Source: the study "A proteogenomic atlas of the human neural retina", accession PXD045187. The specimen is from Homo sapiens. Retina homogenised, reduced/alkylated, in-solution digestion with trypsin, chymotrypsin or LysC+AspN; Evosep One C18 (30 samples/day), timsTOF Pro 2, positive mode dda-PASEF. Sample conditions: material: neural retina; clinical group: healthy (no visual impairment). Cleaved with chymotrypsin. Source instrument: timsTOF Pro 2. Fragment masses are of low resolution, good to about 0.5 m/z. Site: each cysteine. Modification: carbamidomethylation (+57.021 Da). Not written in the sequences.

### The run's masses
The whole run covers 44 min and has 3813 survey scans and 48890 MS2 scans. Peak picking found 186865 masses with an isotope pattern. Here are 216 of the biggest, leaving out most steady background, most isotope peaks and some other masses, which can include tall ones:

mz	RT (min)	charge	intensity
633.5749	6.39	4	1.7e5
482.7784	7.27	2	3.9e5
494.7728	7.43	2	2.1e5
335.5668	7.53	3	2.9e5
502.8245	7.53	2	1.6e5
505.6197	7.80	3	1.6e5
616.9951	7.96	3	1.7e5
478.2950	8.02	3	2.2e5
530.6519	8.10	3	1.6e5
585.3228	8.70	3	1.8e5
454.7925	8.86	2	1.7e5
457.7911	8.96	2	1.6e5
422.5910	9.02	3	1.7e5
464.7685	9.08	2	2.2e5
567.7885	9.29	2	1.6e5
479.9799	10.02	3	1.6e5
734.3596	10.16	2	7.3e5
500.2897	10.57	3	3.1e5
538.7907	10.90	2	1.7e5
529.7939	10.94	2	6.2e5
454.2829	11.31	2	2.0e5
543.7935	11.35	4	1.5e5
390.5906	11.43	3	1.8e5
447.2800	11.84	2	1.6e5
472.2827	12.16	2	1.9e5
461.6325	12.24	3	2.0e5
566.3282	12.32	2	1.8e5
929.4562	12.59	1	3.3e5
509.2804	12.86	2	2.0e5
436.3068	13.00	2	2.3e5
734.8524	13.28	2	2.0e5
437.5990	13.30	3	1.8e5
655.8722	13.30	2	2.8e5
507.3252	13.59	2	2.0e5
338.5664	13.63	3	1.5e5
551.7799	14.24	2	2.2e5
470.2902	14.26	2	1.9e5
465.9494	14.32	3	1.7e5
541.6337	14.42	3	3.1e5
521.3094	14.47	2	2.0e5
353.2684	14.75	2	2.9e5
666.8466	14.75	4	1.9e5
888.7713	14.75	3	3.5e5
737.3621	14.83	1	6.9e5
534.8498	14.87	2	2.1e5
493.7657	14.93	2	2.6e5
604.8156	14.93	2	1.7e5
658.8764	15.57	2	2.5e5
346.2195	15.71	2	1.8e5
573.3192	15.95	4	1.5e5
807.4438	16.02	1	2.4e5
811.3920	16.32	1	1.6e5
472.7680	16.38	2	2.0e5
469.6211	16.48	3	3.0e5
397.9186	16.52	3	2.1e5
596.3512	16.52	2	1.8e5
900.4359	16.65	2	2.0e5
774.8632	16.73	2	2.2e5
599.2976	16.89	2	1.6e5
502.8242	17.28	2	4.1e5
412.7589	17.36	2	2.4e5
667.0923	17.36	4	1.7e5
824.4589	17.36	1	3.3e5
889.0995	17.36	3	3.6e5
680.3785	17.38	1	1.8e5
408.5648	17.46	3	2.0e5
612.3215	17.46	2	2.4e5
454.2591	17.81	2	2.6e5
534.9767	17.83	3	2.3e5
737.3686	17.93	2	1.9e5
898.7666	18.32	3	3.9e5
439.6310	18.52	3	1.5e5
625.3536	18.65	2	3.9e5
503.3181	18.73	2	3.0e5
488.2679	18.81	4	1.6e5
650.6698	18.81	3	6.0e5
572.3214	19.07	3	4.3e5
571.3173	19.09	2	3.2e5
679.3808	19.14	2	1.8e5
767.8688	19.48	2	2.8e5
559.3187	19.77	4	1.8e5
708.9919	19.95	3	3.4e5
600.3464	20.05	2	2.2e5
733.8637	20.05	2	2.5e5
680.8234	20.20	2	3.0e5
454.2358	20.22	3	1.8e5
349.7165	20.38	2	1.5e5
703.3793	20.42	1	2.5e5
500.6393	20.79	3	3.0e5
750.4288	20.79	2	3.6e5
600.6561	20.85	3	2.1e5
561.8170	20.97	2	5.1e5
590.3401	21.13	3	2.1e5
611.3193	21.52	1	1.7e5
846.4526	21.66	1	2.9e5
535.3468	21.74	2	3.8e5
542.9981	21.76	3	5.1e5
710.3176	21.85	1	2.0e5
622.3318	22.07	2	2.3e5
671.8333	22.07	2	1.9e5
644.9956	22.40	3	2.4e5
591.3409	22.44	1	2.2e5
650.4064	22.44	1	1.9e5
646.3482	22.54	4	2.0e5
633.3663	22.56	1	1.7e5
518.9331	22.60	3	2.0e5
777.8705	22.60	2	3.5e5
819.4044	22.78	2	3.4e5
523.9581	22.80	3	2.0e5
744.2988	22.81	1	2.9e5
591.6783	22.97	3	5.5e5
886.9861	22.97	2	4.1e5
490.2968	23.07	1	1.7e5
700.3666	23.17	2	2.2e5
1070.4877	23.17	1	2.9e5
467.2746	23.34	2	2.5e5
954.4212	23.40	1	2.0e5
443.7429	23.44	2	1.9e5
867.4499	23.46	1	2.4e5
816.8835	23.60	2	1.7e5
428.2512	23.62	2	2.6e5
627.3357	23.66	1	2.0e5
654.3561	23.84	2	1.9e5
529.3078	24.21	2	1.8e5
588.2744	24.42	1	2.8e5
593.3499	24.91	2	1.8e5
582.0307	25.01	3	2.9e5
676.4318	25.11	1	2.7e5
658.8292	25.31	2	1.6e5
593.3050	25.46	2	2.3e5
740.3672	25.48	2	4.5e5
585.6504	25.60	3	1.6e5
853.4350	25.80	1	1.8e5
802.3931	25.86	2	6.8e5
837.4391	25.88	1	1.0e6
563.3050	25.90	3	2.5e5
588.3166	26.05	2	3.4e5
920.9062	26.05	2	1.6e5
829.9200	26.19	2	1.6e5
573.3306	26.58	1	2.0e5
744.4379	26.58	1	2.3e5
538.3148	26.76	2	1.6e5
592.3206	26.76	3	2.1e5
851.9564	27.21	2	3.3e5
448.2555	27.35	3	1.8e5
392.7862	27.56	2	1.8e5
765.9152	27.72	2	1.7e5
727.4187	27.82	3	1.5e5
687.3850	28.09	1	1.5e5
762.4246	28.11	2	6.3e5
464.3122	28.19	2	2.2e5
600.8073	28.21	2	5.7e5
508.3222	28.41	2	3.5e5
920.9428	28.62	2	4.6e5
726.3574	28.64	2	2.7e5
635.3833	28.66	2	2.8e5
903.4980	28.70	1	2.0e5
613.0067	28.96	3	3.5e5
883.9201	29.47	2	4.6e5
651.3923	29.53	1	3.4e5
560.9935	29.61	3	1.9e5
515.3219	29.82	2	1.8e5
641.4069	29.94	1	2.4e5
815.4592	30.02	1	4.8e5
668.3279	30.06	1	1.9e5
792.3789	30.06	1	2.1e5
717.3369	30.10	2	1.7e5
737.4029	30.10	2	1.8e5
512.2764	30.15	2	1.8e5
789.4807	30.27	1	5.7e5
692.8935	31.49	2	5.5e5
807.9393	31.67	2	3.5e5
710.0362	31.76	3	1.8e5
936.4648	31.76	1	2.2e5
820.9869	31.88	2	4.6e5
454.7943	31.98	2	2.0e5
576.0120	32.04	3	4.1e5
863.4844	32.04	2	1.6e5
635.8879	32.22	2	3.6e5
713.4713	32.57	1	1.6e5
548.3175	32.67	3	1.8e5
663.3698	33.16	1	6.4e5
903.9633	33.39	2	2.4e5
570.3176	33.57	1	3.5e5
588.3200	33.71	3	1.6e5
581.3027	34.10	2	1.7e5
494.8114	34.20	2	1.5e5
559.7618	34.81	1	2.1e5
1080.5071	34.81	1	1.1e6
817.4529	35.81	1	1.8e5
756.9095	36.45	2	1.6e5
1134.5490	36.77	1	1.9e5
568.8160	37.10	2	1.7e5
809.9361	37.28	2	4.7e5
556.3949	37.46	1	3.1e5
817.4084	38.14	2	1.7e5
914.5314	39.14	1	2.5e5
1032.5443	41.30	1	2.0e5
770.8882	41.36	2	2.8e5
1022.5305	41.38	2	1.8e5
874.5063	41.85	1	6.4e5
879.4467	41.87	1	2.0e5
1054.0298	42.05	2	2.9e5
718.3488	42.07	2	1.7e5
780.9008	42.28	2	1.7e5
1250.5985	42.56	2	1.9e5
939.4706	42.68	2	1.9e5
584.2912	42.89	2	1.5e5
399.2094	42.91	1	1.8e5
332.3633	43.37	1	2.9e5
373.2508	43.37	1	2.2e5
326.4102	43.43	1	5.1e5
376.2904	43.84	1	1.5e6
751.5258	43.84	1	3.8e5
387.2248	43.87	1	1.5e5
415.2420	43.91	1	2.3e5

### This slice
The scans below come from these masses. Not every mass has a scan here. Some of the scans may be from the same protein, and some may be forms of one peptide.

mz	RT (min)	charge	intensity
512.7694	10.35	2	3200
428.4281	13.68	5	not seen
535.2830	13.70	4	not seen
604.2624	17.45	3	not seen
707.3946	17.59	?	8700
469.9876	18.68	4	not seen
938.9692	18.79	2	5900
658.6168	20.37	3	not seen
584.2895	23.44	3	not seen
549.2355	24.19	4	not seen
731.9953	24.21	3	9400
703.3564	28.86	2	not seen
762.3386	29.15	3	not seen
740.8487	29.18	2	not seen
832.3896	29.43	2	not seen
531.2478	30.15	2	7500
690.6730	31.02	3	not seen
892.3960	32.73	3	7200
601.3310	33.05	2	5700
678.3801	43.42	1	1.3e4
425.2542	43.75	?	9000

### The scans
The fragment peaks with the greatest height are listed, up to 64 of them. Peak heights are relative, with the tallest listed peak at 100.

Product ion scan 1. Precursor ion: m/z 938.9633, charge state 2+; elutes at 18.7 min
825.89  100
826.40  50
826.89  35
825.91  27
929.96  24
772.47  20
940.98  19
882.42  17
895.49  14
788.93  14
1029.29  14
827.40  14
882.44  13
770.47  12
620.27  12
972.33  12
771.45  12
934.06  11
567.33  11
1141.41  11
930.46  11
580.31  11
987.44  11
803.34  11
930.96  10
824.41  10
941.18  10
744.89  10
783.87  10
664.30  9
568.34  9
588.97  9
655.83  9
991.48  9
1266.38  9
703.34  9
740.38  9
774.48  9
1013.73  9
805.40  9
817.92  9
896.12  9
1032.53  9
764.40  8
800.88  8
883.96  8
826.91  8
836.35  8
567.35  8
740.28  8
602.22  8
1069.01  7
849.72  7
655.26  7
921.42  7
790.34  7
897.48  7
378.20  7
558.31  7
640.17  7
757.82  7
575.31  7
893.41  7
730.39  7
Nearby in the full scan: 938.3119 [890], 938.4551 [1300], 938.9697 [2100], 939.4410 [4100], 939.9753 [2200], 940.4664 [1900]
Peaks accounted for: 824.41 y(7); 895.49 y(8); 1032.53 y(9); 655.83 y(11)++; 825.89 y(14)++; 882.42 y(15)++; 567.33 b(5); 730.39 b(6); 929.96 precursor-H2O++
Candidate sequences:
* ILPQDYDHAQAEARHL	0.90

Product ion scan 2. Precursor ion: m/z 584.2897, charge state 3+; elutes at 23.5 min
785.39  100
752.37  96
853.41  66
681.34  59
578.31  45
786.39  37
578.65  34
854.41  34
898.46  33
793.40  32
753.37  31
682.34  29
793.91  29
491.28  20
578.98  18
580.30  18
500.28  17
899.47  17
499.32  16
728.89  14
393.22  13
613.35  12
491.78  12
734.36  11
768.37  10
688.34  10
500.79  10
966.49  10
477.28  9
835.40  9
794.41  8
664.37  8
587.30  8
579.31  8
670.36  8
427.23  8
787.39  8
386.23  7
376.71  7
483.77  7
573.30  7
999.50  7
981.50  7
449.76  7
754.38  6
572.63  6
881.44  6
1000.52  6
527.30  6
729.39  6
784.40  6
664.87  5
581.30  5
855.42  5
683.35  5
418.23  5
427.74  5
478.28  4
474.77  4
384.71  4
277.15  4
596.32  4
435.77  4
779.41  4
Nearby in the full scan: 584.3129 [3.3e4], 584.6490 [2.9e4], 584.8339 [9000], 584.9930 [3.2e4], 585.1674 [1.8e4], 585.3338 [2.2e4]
Peaks accounted for: 580.30 y(4); 681.34 y(5); 752.37 y(6); 376.71 y(6)++; 853.41 y(7); 427.23 y(7)++; 966.49 y(8); 483.77 y(8)++; 386.23 b(4); 499.32 b(5); 613.35 b(6); 670.36 b(7); 785.39 b(8); 393.22 b(8)++; 898.46 b(9); 449.76 b(9)++; 999.50 b(10); 500.28 b(10)++; 664.37 b(13)++; 728.89 b(14)++; 793.40 b(15)++; 277.15 y(2)-H2O; 734.36 y(6)-H2O; 835.40 y(7)-H2O; 596.32 b(6)-NH3; 881.44 b(9)-NH3; 981.50 b(10)-H2O; 491.28 b(10)-H2O++; 578.31 precursor-H2O+++; 581.30 y(4) iso1; 682.34 y(5) iso1; 753.37 y(6) iso1; 786.39 b(8) iso1; 854.41 y(7) iso1; 899.47 b(9) iso1
Candidate sequences:
* KAADLNGDLTATREEF	0.99

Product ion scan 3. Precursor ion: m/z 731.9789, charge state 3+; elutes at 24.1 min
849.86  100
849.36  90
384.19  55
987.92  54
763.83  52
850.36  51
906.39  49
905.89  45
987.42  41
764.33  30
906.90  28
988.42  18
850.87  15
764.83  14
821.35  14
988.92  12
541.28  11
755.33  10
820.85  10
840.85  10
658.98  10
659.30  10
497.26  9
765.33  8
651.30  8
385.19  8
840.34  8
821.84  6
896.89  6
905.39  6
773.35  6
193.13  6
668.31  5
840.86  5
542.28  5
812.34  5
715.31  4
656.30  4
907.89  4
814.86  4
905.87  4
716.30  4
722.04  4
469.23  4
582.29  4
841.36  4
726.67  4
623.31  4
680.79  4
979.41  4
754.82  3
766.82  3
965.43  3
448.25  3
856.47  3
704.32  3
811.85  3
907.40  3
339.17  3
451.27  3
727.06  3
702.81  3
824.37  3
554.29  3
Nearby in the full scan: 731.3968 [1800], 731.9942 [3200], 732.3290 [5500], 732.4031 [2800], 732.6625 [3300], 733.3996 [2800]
Peaks accounted for: 541.28 y(4); 656.30 y(5); 715.31 y(12)++; 763.83 y(13)++; 820.85 y(14)++; 849.36 y(15)++; 905.89 y(16)++; 987.92 y(17)++; 658.98 y(17)+++; 384.19 b(3); 497.26 b(4); 554.29 b(5); 668.31 b(6); 965.43 b(9); 651.30 b(6)-NH3; 193.13 a(2); 385.19 b(3) iso1; 542.28 y(4) iso1
Candidate sequences:
* GYYLGNPAEFHDSSDHHTF	0.99

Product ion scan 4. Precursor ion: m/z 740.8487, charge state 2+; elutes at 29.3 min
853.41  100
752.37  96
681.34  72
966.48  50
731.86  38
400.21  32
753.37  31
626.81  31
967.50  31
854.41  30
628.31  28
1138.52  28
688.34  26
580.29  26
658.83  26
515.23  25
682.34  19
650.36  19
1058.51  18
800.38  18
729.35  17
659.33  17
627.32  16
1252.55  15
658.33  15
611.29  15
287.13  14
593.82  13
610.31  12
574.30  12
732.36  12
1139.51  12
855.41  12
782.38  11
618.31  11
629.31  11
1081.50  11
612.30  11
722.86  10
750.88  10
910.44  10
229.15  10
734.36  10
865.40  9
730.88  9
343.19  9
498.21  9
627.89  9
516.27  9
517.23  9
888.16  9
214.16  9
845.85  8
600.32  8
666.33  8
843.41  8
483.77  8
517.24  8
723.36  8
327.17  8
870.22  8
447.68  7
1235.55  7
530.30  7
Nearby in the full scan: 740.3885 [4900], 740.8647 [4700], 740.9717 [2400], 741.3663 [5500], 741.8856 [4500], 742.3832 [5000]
Against scan 2, the neutral mass is about 270.16 Da lighter. Recurring here: that scan's y(4), y(5), y(6), y(7), y(8) and y(8)++. Moved by the same mass: scan 2's b(5) to 229.15 (b(2) here), b(6) to 343.19 (b(3) here), b(7) to 400.21 (b(4) here), b(8) to 515.23 (b(5) here), b(9) to 628.31 (b(6) here).
Peaks accounted for: 580.29 y(4); 681.34 y(5); 752.37 y(6); 853.41 y(7); 966.48 y(8); 483.77 y(8)++; 1081.50 y(9); 1138.52 y(10); 1252.55 y(11); 626.81 y(11)++; 229.15 b(2); 343.19 b(3); 400.21 b(4); 515.23 b(5); 628.31 b(6); 729.35 b(7); 800.38 b(8); 593.82 b(11)++; 658.33 b(12)++; 734.36 y(6)-H2O; 1235.55 y(11)-NH3; 498.21 b(5)-NH3; 610.31 b(6)-H2O; 611.29 b(6)-NH3; 782.38 b(8)-H2O; 600.32 a(6); 731.86 precursor-H2O++; 516.27 b(5) iso1; 629.31 b(6) iso1; 682.34 y(5) iso1; 753.37 y(6) iso1; 854.41 y(7) iso1; 967.50 y(8) iso1; 1139.51 y(10) iso1
Candidate sequences:
* DLNGDLTATREEF	0.99

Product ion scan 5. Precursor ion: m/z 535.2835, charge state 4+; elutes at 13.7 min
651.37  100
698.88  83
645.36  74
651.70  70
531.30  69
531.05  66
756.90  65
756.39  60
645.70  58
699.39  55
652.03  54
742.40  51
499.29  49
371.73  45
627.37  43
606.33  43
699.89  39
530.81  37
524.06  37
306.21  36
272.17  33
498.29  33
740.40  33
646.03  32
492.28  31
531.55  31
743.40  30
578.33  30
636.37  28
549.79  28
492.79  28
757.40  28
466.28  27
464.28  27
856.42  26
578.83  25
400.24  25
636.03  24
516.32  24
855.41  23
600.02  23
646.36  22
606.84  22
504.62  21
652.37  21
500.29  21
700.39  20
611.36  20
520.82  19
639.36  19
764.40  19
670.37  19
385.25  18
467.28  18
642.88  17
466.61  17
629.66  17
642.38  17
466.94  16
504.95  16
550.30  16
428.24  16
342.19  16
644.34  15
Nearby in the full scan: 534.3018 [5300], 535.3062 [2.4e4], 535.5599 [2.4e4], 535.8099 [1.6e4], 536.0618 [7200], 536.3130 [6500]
Peaks accounted for: 342.19 y(2); 498.29 y(3); 611.36 y(4); 740.40 y(5); 855.41 y(6); 549.79 y(8)++; 606.33 y(9)++; 670.37 y(10)++; 698.88 y(11)++; 756.39 y(12)++; 272.17 b(2); 385.25 b(3); 499.29 b(4); 627.37 b(5); 742.40 b(6); 371.73 b(6)++; 400.24 b(7)++; 464.28 b(8)++; 520.82 b(9)++; 578.33 b(10)++; 642.38 b(11)++; 764.40 b(13)++; 645.70 b(16)+++; 531.05 precursor-H2O++++; 500.29 b(4) iso1; 743.40 b(6) iso1
Candidate sequences:
* RDLNKDGKLDKDEIRHW	0.99

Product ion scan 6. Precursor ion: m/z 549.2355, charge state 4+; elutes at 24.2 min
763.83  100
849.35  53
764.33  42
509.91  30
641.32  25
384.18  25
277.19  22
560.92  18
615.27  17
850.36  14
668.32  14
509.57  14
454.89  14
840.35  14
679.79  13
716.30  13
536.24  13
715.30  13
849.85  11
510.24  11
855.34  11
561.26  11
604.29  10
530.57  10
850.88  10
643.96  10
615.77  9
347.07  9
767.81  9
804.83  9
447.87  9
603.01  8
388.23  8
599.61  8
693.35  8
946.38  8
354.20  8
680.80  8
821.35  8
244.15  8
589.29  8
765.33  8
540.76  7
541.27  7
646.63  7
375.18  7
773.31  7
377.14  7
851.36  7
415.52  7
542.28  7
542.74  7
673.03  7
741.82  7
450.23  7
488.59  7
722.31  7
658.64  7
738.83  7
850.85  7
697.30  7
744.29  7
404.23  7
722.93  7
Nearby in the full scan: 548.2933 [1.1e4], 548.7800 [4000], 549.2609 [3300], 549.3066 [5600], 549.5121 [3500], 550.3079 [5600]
Same neutral mass as scan 3, at another charge and at about the same time. The peaks in common include scan 3's b(3), b(6), y(4), y(12)++, y(13)++ and y(15)++.
Peaks accounted for: 404.23 y(3); 541.27 y(4); 615.27 y(10)++; 679.79 y(11)++; 715.30 y(12)++; 763.83 y(13)++; 509.91 y(13)+++; 849.35 y(15)++; 384.18 b(3); 668.32 b(6); 536.24 b(5)-H2O
Candidate sequences:
* GYYLGNPAEFHDSSDHHTF	0.99

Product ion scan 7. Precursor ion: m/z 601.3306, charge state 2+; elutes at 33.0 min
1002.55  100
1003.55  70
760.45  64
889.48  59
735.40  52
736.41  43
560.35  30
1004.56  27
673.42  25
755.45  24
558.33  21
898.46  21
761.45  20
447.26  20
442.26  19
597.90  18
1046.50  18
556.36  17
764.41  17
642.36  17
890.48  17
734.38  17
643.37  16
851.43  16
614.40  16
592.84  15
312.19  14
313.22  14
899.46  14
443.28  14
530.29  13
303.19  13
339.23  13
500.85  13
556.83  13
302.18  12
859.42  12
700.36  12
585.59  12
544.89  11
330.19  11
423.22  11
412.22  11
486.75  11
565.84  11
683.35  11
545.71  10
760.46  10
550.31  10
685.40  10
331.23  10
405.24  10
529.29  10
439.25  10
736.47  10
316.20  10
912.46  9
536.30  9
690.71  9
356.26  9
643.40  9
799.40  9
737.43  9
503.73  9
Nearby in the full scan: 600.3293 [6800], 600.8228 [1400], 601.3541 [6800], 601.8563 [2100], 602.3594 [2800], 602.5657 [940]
Peaks accounted for: 447.26 y(3); 560.35 y(4); 673.42 y(5); 760.45 y(6); 889.48 y(7); 1002.55 y(8); 565.84 y(9)++; 313.22 b(3); 442.26 b(4); 529.29 b(5); 642.36 b(6); 755.45 b(7); 316.20 y(2)-NH3; 890.48 y(7) iso1; 1003.55 y(8) iso1
Candidate sequences:
* AQLESLINKW	0.99

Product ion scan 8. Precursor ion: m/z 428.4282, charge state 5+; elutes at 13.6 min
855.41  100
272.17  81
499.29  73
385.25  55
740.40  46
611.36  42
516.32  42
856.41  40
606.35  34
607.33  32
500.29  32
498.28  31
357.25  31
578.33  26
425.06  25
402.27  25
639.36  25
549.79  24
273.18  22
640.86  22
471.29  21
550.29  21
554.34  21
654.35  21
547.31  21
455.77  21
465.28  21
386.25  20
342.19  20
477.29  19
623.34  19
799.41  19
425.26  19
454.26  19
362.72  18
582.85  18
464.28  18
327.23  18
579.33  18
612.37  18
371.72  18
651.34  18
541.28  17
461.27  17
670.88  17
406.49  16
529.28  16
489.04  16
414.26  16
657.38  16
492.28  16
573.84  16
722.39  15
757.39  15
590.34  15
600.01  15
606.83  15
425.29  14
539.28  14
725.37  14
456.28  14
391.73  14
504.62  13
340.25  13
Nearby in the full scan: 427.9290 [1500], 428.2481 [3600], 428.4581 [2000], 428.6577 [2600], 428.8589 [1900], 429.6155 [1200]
Same neutral mass as scan 5, in a different charge state and at about the same time. Shared peaks include that scan's b(10)++, y(2), y(3), y(4), y(5), y(6), y(8)++ and y(9)++.
Peaks accounted for: 342.19 y(2); 498.28 y(3); 611.36 y(4); 740.40 y(5); 855.41 y(6); 549.79 y(8)++; 606.35 y(9)++; 272.17 b(2); 385.25 b(3); 499.29 b(4); 371.72 b(6)++; 799.41 b(7); 464.28 b(8)++; 578.33 b(10)++; 722.39 y(5)-H2O; 725.37 b(6)-NH3; 357.25 a(3); 386.25 b(3) iso1; 500.29 b(4) iso1; 612.37 y(4) iso1; 856.41 y(6) iso1
Candidate sequences:
* RDLNKDGKLDKDEIRHW	0.99

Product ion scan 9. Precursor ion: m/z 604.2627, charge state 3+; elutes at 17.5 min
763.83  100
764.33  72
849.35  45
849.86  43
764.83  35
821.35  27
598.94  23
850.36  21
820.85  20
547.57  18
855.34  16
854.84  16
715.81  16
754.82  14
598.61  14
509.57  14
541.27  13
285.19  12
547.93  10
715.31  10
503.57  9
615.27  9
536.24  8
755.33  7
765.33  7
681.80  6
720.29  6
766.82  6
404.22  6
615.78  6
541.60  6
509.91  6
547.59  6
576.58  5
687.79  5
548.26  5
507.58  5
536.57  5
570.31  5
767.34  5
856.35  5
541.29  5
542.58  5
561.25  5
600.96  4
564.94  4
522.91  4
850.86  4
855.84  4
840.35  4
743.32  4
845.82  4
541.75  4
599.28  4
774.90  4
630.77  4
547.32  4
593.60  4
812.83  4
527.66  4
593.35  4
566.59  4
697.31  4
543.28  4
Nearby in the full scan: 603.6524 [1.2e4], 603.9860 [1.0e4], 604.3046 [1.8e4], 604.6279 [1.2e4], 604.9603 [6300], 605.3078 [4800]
Relative to scan 6, this peptide measures about 383.15 Da lighter. The peaks in common include that scan's y(3), y(4), y(10)++, y(12)++, y(13)++ and y(15)++. Moved by the same mass: that scan's b(6) to 285.19 (b(3) here).
Peaks accounted for: 404.22 y(3); 541.27 y(4); 743.32 y(6); 615.27 y(10)++; 715.31 y(12)++; 763.83 y(13)++; 820.85 y(14)++; 547.57 y(14)+++; 849.35 y(15)++; 285.19 b(3); 754.82 y(13)-H2O++; 509.57 y(13)+++ or b(14)-H2O+++; 598.61 precursor-H2O+++
Candidate sequences:
* LGNPAEFHDSSDHHTF	0.99

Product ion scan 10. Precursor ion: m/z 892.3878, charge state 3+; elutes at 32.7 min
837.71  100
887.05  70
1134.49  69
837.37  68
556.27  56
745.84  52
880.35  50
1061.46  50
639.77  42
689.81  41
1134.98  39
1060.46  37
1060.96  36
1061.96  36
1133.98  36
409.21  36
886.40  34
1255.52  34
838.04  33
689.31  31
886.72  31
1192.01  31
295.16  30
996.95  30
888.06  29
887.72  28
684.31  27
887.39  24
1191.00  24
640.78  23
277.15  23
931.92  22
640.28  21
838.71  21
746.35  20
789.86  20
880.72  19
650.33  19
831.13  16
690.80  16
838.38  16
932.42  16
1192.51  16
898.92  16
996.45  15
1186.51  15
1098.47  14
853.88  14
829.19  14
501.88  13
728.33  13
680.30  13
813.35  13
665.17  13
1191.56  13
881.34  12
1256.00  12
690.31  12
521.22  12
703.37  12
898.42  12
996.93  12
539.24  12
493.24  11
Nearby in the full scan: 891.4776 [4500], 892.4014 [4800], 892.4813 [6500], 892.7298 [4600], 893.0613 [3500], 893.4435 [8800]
Peaks accounted for: 295.16 y(2); 409.21 y(3); 556.27 y(4); 684.31 y(5); 813.35 y(6); 1098.47 y(8); 898.42 y(14)++; 880.35 b(8); 639.77 b(11)++; 689.31 b(12)++; 745.84 b(13)++; 853.88 b(15)++; 931.92 b(16)++; 996.45 b(17)++; 1060.46 b(18)++; 1134.49 b(19)++; 1191.00 b(20)++; 1255.52 b(21)++; 837.71 b(21)+++; 277.15 y(2)-H2O; 539.24 y(4)-NH3; 680.30 b(12)-H2O++; 886.40 precursor-H2O+++
Candidate sequences:
* SHEENGPEPDWVLSEREQFNEF	0.99

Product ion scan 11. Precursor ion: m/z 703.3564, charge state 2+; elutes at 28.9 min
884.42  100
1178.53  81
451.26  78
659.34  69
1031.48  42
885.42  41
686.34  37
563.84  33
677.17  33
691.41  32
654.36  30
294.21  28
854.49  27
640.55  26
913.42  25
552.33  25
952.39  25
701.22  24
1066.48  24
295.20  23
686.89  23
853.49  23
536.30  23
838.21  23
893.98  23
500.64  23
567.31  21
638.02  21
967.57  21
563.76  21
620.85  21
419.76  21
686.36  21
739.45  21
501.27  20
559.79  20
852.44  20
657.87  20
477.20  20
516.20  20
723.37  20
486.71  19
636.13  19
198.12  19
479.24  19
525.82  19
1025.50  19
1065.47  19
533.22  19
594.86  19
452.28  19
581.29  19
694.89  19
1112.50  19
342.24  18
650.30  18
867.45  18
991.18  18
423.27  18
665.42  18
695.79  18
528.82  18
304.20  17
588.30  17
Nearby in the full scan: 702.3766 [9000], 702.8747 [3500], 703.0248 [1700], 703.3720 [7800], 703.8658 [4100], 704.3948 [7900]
Peaks accounted for: 294.21 y(2); 567.31 y(5); 884.42 y(8); 1031.48 y(9); 516.20 y(9)++; 1178.53 y(10); 1025.50 b(9); 1112.50 b(10); 885.42 y(8) iso1
Candidate sequences:
* VKFFPYGDASKF	0.99

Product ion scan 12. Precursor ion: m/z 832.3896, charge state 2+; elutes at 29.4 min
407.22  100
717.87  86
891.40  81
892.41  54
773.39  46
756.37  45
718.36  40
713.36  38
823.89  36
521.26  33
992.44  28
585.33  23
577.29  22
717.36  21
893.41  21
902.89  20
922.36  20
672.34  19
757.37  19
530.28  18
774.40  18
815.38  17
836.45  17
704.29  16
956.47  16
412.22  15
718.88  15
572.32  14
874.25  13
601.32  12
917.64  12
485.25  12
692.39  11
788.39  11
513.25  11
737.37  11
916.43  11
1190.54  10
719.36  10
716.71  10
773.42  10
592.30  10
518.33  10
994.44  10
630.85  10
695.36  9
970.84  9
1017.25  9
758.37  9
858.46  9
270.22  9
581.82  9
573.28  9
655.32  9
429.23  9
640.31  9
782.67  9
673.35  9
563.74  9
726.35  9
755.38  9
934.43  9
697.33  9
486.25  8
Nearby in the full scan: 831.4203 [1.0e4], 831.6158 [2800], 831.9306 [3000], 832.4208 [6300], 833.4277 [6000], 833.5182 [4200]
Peaks accounted for: 407.22 y(4); 521.26 y(5); 592.30 y(6); 891.40 y(9); 992.44 y(10); 429.23 b(4); 530.28 b(5); 601.32 b(6); 672.34 b(7); 773.39 b(8); 412.22 b(4)-NH3; 513.25 b(5)-NH3; 655.32 b(7)-NH3; 755.38 b(8)-H2O; 756.37 b(8)-NH3; 673.35 b(7) iso1; 757.37 b(8)-NH3 iso1; 892.41 y(9) iso1
Candidate sequences:
* NLSNTAATPAMANPSGF	0.99

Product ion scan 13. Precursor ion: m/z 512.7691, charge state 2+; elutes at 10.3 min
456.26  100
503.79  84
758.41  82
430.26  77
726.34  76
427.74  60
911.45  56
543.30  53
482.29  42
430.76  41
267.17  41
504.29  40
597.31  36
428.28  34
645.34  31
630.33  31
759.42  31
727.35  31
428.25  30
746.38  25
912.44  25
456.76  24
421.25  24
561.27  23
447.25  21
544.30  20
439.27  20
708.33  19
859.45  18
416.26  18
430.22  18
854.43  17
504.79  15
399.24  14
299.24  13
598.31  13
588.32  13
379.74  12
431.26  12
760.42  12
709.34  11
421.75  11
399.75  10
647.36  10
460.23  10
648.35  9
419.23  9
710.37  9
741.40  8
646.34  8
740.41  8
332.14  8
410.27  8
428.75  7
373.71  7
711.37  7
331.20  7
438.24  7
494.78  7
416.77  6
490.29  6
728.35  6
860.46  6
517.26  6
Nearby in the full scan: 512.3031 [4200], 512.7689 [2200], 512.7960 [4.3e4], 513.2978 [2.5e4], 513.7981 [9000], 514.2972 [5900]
Peaks accounted for: 267.17 y(2); 482.29 y(4); 597.31 y(5); 726.34 y(6); 854.43 y(7); 427.74 y(7)++; 911.45 y(8); 456.26 y(8)++; 299.24 b(3); 428.28 b(4); 543.30 b(5); 630.33 b(6); 758.41 b(7); 859.45 b(8); 430.26 b(8)++; 708.33 y(6)-H2O; 410.27 b(4)-H2O; 740.41 b(7)-H2O; 741.40 b(7)-NH3; 503.79 precursor-H2O++; 544.30 b(5) iso1; 598.31 y(5) iso1; 727.35 y(6) iso1; 759.42 b(7) iso1; 860.46 b(8) iso1; 912.44 y(8) iso1
Candidate sequences:
* LGKEDSKTF	0.99

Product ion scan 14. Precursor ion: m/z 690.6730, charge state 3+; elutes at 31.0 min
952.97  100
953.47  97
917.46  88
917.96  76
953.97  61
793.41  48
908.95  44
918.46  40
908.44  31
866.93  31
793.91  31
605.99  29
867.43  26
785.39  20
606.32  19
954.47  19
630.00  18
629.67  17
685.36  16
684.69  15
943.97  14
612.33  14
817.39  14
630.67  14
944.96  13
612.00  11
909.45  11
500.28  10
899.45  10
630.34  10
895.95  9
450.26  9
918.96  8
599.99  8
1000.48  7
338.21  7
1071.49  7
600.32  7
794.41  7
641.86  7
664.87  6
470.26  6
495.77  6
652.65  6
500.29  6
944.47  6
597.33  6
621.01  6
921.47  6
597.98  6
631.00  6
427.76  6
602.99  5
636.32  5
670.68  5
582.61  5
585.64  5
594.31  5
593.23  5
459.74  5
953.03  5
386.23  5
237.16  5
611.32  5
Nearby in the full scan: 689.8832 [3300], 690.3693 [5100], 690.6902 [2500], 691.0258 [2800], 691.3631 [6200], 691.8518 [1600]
Relative to scan 2, this peptide measures about 319.15 Da heavier. The peaks in common include scan 2's b(4), b(8), b(10)++ and b(15)++. Moved by the same mass: that scan's y(4) to 899.45 (y(7) here), y(5) to 1000.48 (y(8) here), y(6) to 1071.49 (y(9) here).
Peaks accounted for: 237.16 y(2); 338.21 y(3); 899.45 y(7); 1000.48 y(8); 1071.49 y(9); 386.23 b(4); 785.39 b(8); 500.28 b(10)++; 793.41 b(15)++; 866.93 b(16)++; 917.46 b(17)++; 612.33 b(17)+++; 952.97 b(18)++; 908.44 b(17)-H2O++; 943.97 b(18)-H2O++; 684.69 precursor-H2O+++
Candidate sequences:
* KAADLNGDLTATREEFTAF	0.99

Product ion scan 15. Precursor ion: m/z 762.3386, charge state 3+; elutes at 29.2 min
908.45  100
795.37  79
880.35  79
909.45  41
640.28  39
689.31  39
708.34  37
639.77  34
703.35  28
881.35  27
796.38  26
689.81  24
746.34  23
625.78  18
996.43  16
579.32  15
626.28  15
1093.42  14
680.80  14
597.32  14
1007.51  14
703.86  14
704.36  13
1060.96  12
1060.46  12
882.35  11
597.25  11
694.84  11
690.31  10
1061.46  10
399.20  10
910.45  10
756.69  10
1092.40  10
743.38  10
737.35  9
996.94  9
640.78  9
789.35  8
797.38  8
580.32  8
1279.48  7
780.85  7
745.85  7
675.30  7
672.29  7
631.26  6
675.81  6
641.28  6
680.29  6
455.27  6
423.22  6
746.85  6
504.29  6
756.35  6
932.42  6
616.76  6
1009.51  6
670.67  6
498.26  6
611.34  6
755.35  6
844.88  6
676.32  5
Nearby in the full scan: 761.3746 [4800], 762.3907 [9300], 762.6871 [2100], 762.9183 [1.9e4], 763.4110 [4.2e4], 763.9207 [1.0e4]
Relative to scan 10, the neutral mass is about 390.15 Da lighter. The peaks in common include scan 10's b(8), b(11)++, b(12)++, b(13)++, b(17)++ and b(18)++. Moved by the same mass, divided by the ion's charge: that scan's y(6) to 423.22 (y(3) here), y(8) to 708.34 (y(5) here), y(14)++ to 703.35 (y(11)++ here).
Peaks accounted for: 423.22 y(3); 579.32 y(4); 708.34 y(5); 795.37 y(6); 908.45 y(7); 1007.51 y(8); 504.29 y(8)++; 703.35 y(11)++; 597.25 b(5); 880.35 b(8); 1092.40 b(10); 639.77 b(11)++; 689.31 b(12)++; 745.85 b(13)++; 789.35 b(14)++; 996.43 b(17)++; 1060.96 b(18)++; 680.29 b(12)-H2O++; 626.28 a(6); 756.69 precursor-H2O+++; 580.32 y(4) iso1; 796.38 y(6) iso1; 881.35 b(8) iso1; 909.45 y(7) iso1
Candidate sequences:
* SHEENGPEPDWVLSEREQF	0.99

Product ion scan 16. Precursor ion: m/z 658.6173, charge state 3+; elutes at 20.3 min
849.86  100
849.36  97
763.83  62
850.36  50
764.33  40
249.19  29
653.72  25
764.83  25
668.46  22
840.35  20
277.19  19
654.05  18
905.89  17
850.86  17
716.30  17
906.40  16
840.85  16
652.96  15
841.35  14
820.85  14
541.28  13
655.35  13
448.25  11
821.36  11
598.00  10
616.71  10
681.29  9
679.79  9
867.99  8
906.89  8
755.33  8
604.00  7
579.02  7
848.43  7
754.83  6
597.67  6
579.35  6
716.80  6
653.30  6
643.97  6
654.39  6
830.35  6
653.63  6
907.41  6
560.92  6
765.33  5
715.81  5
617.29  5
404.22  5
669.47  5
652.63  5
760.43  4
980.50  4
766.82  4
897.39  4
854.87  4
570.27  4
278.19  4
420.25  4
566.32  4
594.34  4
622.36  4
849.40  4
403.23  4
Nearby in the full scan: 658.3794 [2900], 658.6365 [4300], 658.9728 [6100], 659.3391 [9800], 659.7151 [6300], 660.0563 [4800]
Relative to scan 9, the neutral mass is about 163.06 Da heavier. Shared peaks include that scan's y(3), y(4), y(13)++, y(14)++ and y(15)++. Shifted by that mass: scan 9's b(3) to 448.25 (b(4) here).
Peaks accounted for: 404.22 y(3); 541.28 y(4); 830.35 y(7); 679.79 y(11)++; 763.83 y(13)++; 820.85 y(14)++; 849.36 y(15)++; 905.89 y(16)++; 277.19 b(2); 448.25 b(4); 616.71 b(11)++; 840.35 y(15)-H2O++; 249.19 a(2) or y(2)-H2O; 652.96 precursor-H2O+++
Candidate sequences:
* YLGNPAEFHDSSDHHTF	0.99

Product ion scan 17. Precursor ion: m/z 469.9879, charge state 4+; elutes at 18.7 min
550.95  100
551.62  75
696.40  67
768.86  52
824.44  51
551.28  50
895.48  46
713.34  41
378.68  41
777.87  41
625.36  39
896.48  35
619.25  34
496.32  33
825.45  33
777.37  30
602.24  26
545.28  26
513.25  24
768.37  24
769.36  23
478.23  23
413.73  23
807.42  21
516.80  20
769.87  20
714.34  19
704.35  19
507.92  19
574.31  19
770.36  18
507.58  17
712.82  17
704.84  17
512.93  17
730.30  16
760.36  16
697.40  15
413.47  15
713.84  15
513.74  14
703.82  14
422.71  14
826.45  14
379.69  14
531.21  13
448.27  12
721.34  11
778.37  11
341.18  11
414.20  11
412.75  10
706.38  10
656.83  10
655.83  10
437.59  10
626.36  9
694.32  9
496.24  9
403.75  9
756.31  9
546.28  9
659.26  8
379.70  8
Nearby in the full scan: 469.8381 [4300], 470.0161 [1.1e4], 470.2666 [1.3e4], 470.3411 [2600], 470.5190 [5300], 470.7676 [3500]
Same neutral mass as scan 1, in a different charge state and at about the same time. The peaks in common include that scan's b(6), y(7), y(8) and y(11)++.
Peaks accounted for: 496.32 y(4); 625.36 y(5); 696.40 y(6); 824.44 y(7); 895.48 y(8); 448.27 y(8)++; 516.80 y(9)++; 574.31 y(10)++; 655.83 y(11)++; 713.34 y(12)++; 777.37 y(13)++; 550.95 y(14)+++; 730.30 b(6); 807.42 y(7)-NH3; 626.36 y(5) iso1; 697.40 y(6) iso1; 825.45 y(7) iso1
Candidate sequences:
* ILPQDYDHAQAEARHL	0.99

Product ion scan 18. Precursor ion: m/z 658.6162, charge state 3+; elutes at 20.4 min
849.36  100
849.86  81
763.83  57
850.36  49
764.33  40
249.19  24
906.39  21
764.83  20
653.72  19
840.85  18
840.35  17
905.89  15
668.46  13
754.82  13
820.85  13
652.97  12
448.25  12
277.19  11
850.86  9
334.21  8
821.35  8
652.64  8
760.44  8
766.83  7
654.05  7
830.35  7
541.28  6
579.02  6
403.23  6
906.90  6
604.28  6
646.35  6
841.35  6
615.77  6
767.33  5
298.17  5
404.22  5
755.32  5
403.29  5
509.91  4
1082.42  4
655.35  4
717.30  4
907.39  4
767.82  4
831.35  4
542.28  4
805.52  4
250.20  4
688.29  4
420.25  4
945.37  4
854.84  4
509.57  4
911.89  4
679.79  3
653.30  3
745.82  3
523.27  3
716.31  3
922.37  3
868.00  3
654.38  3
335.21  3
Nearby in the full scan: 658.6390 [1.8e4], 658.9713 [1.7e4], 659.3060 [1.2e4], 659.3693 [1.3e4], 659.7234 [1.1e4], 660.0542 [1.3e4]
Same precursor as scan 16 and at about the same time. Recurring here: that scan's b(4), y(4), y(7), y(11)++, y(13)++, y(14)++, y(15)++ and y(16)++.
Peaks accounted for: 541.28 y(4); 830.35 y(7); 945.37 y(8); 1082.42 y(9); 679.79 y(11)++; 763.83 y(13)++; 820.85 y(14)++; 849.36 y(15)++; 905.89 y(16)++; 277.19 b(2); 334.21 b(3); 448.25 b(4); 523.27 y(4)-H2O; 754.82 y(13)-H2O++; 840.35 y(15)-H2O++; 249.19 a(2) or y(2)-H2O; 652.97 precursor-H2O+++; 831.35 y(7) iso1
Candidate sequences:
* YLGNPAEFHDSSDHHTF	0.99

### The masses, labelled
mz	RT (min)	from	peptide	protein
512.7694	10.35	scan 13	LGKEDSKTF	RCN1
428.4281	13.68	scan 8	RDLNKDGKLDKDEIRHW	RCN1
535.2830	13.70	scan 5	RDLNKDGKLDKDEIRHW	RCN1
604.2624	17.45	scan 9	LGNPAEFHDSSDHHTF	RCN1
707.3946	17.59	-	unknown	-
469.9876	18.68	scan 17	ILPQDYDHAQAEARHL	RCN1
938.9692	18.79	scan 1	ILPQDYDHAQAEARHL	RCN1
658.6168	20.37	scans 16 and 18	YLGNPAEFHDSSDHHTF	RCN1
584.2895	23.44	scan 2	KAADLNGDLTATREEF	RCN1
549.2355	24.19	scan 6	GYYLGNPAEFHDSSDHHTF	RCN1
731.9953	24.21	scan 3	GYYLGNPAEFHDSSDHHTF	RCN1
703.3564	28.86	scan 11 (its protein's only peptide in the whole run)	VKFFPYGDASKF	VSNL1 (rests on one peptide)
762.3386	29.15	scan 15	SHEENGPEPDWVLSEREQF	RCN1
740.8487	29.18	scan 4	DLNGDLTATREEF	RCN1
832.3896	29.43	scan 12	NLSNTAATPAMANPSGF	NUP62
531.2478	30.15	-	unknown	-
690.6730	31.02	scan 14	KAADLNGDLTATREEFTAF	RCN1
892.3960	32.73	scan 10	SHEENGPEPDWVLSEREQFNEF	RCN1
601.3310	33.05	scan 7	AQLESLINKW	NUP62
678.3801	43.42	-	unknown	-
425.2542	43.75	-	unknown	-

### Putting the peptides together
- Scans 1, 2, 3, 4, 5, 6, 8, 9, 10, 13, 14, 15, 16, 17 and 18: 11 peptides of Reticulocalbin-1 (RCN1, Q15293). These scans cover residues 64-72, 146-164, 176-194 and 234-288 of its 331 residues.
- Scans 7 and 12: 2 peptides of Nuclear pore glycoprotein p62 (NUP62, P37198). These scans cover residues 98-114 and 331-340 of its 522 residues.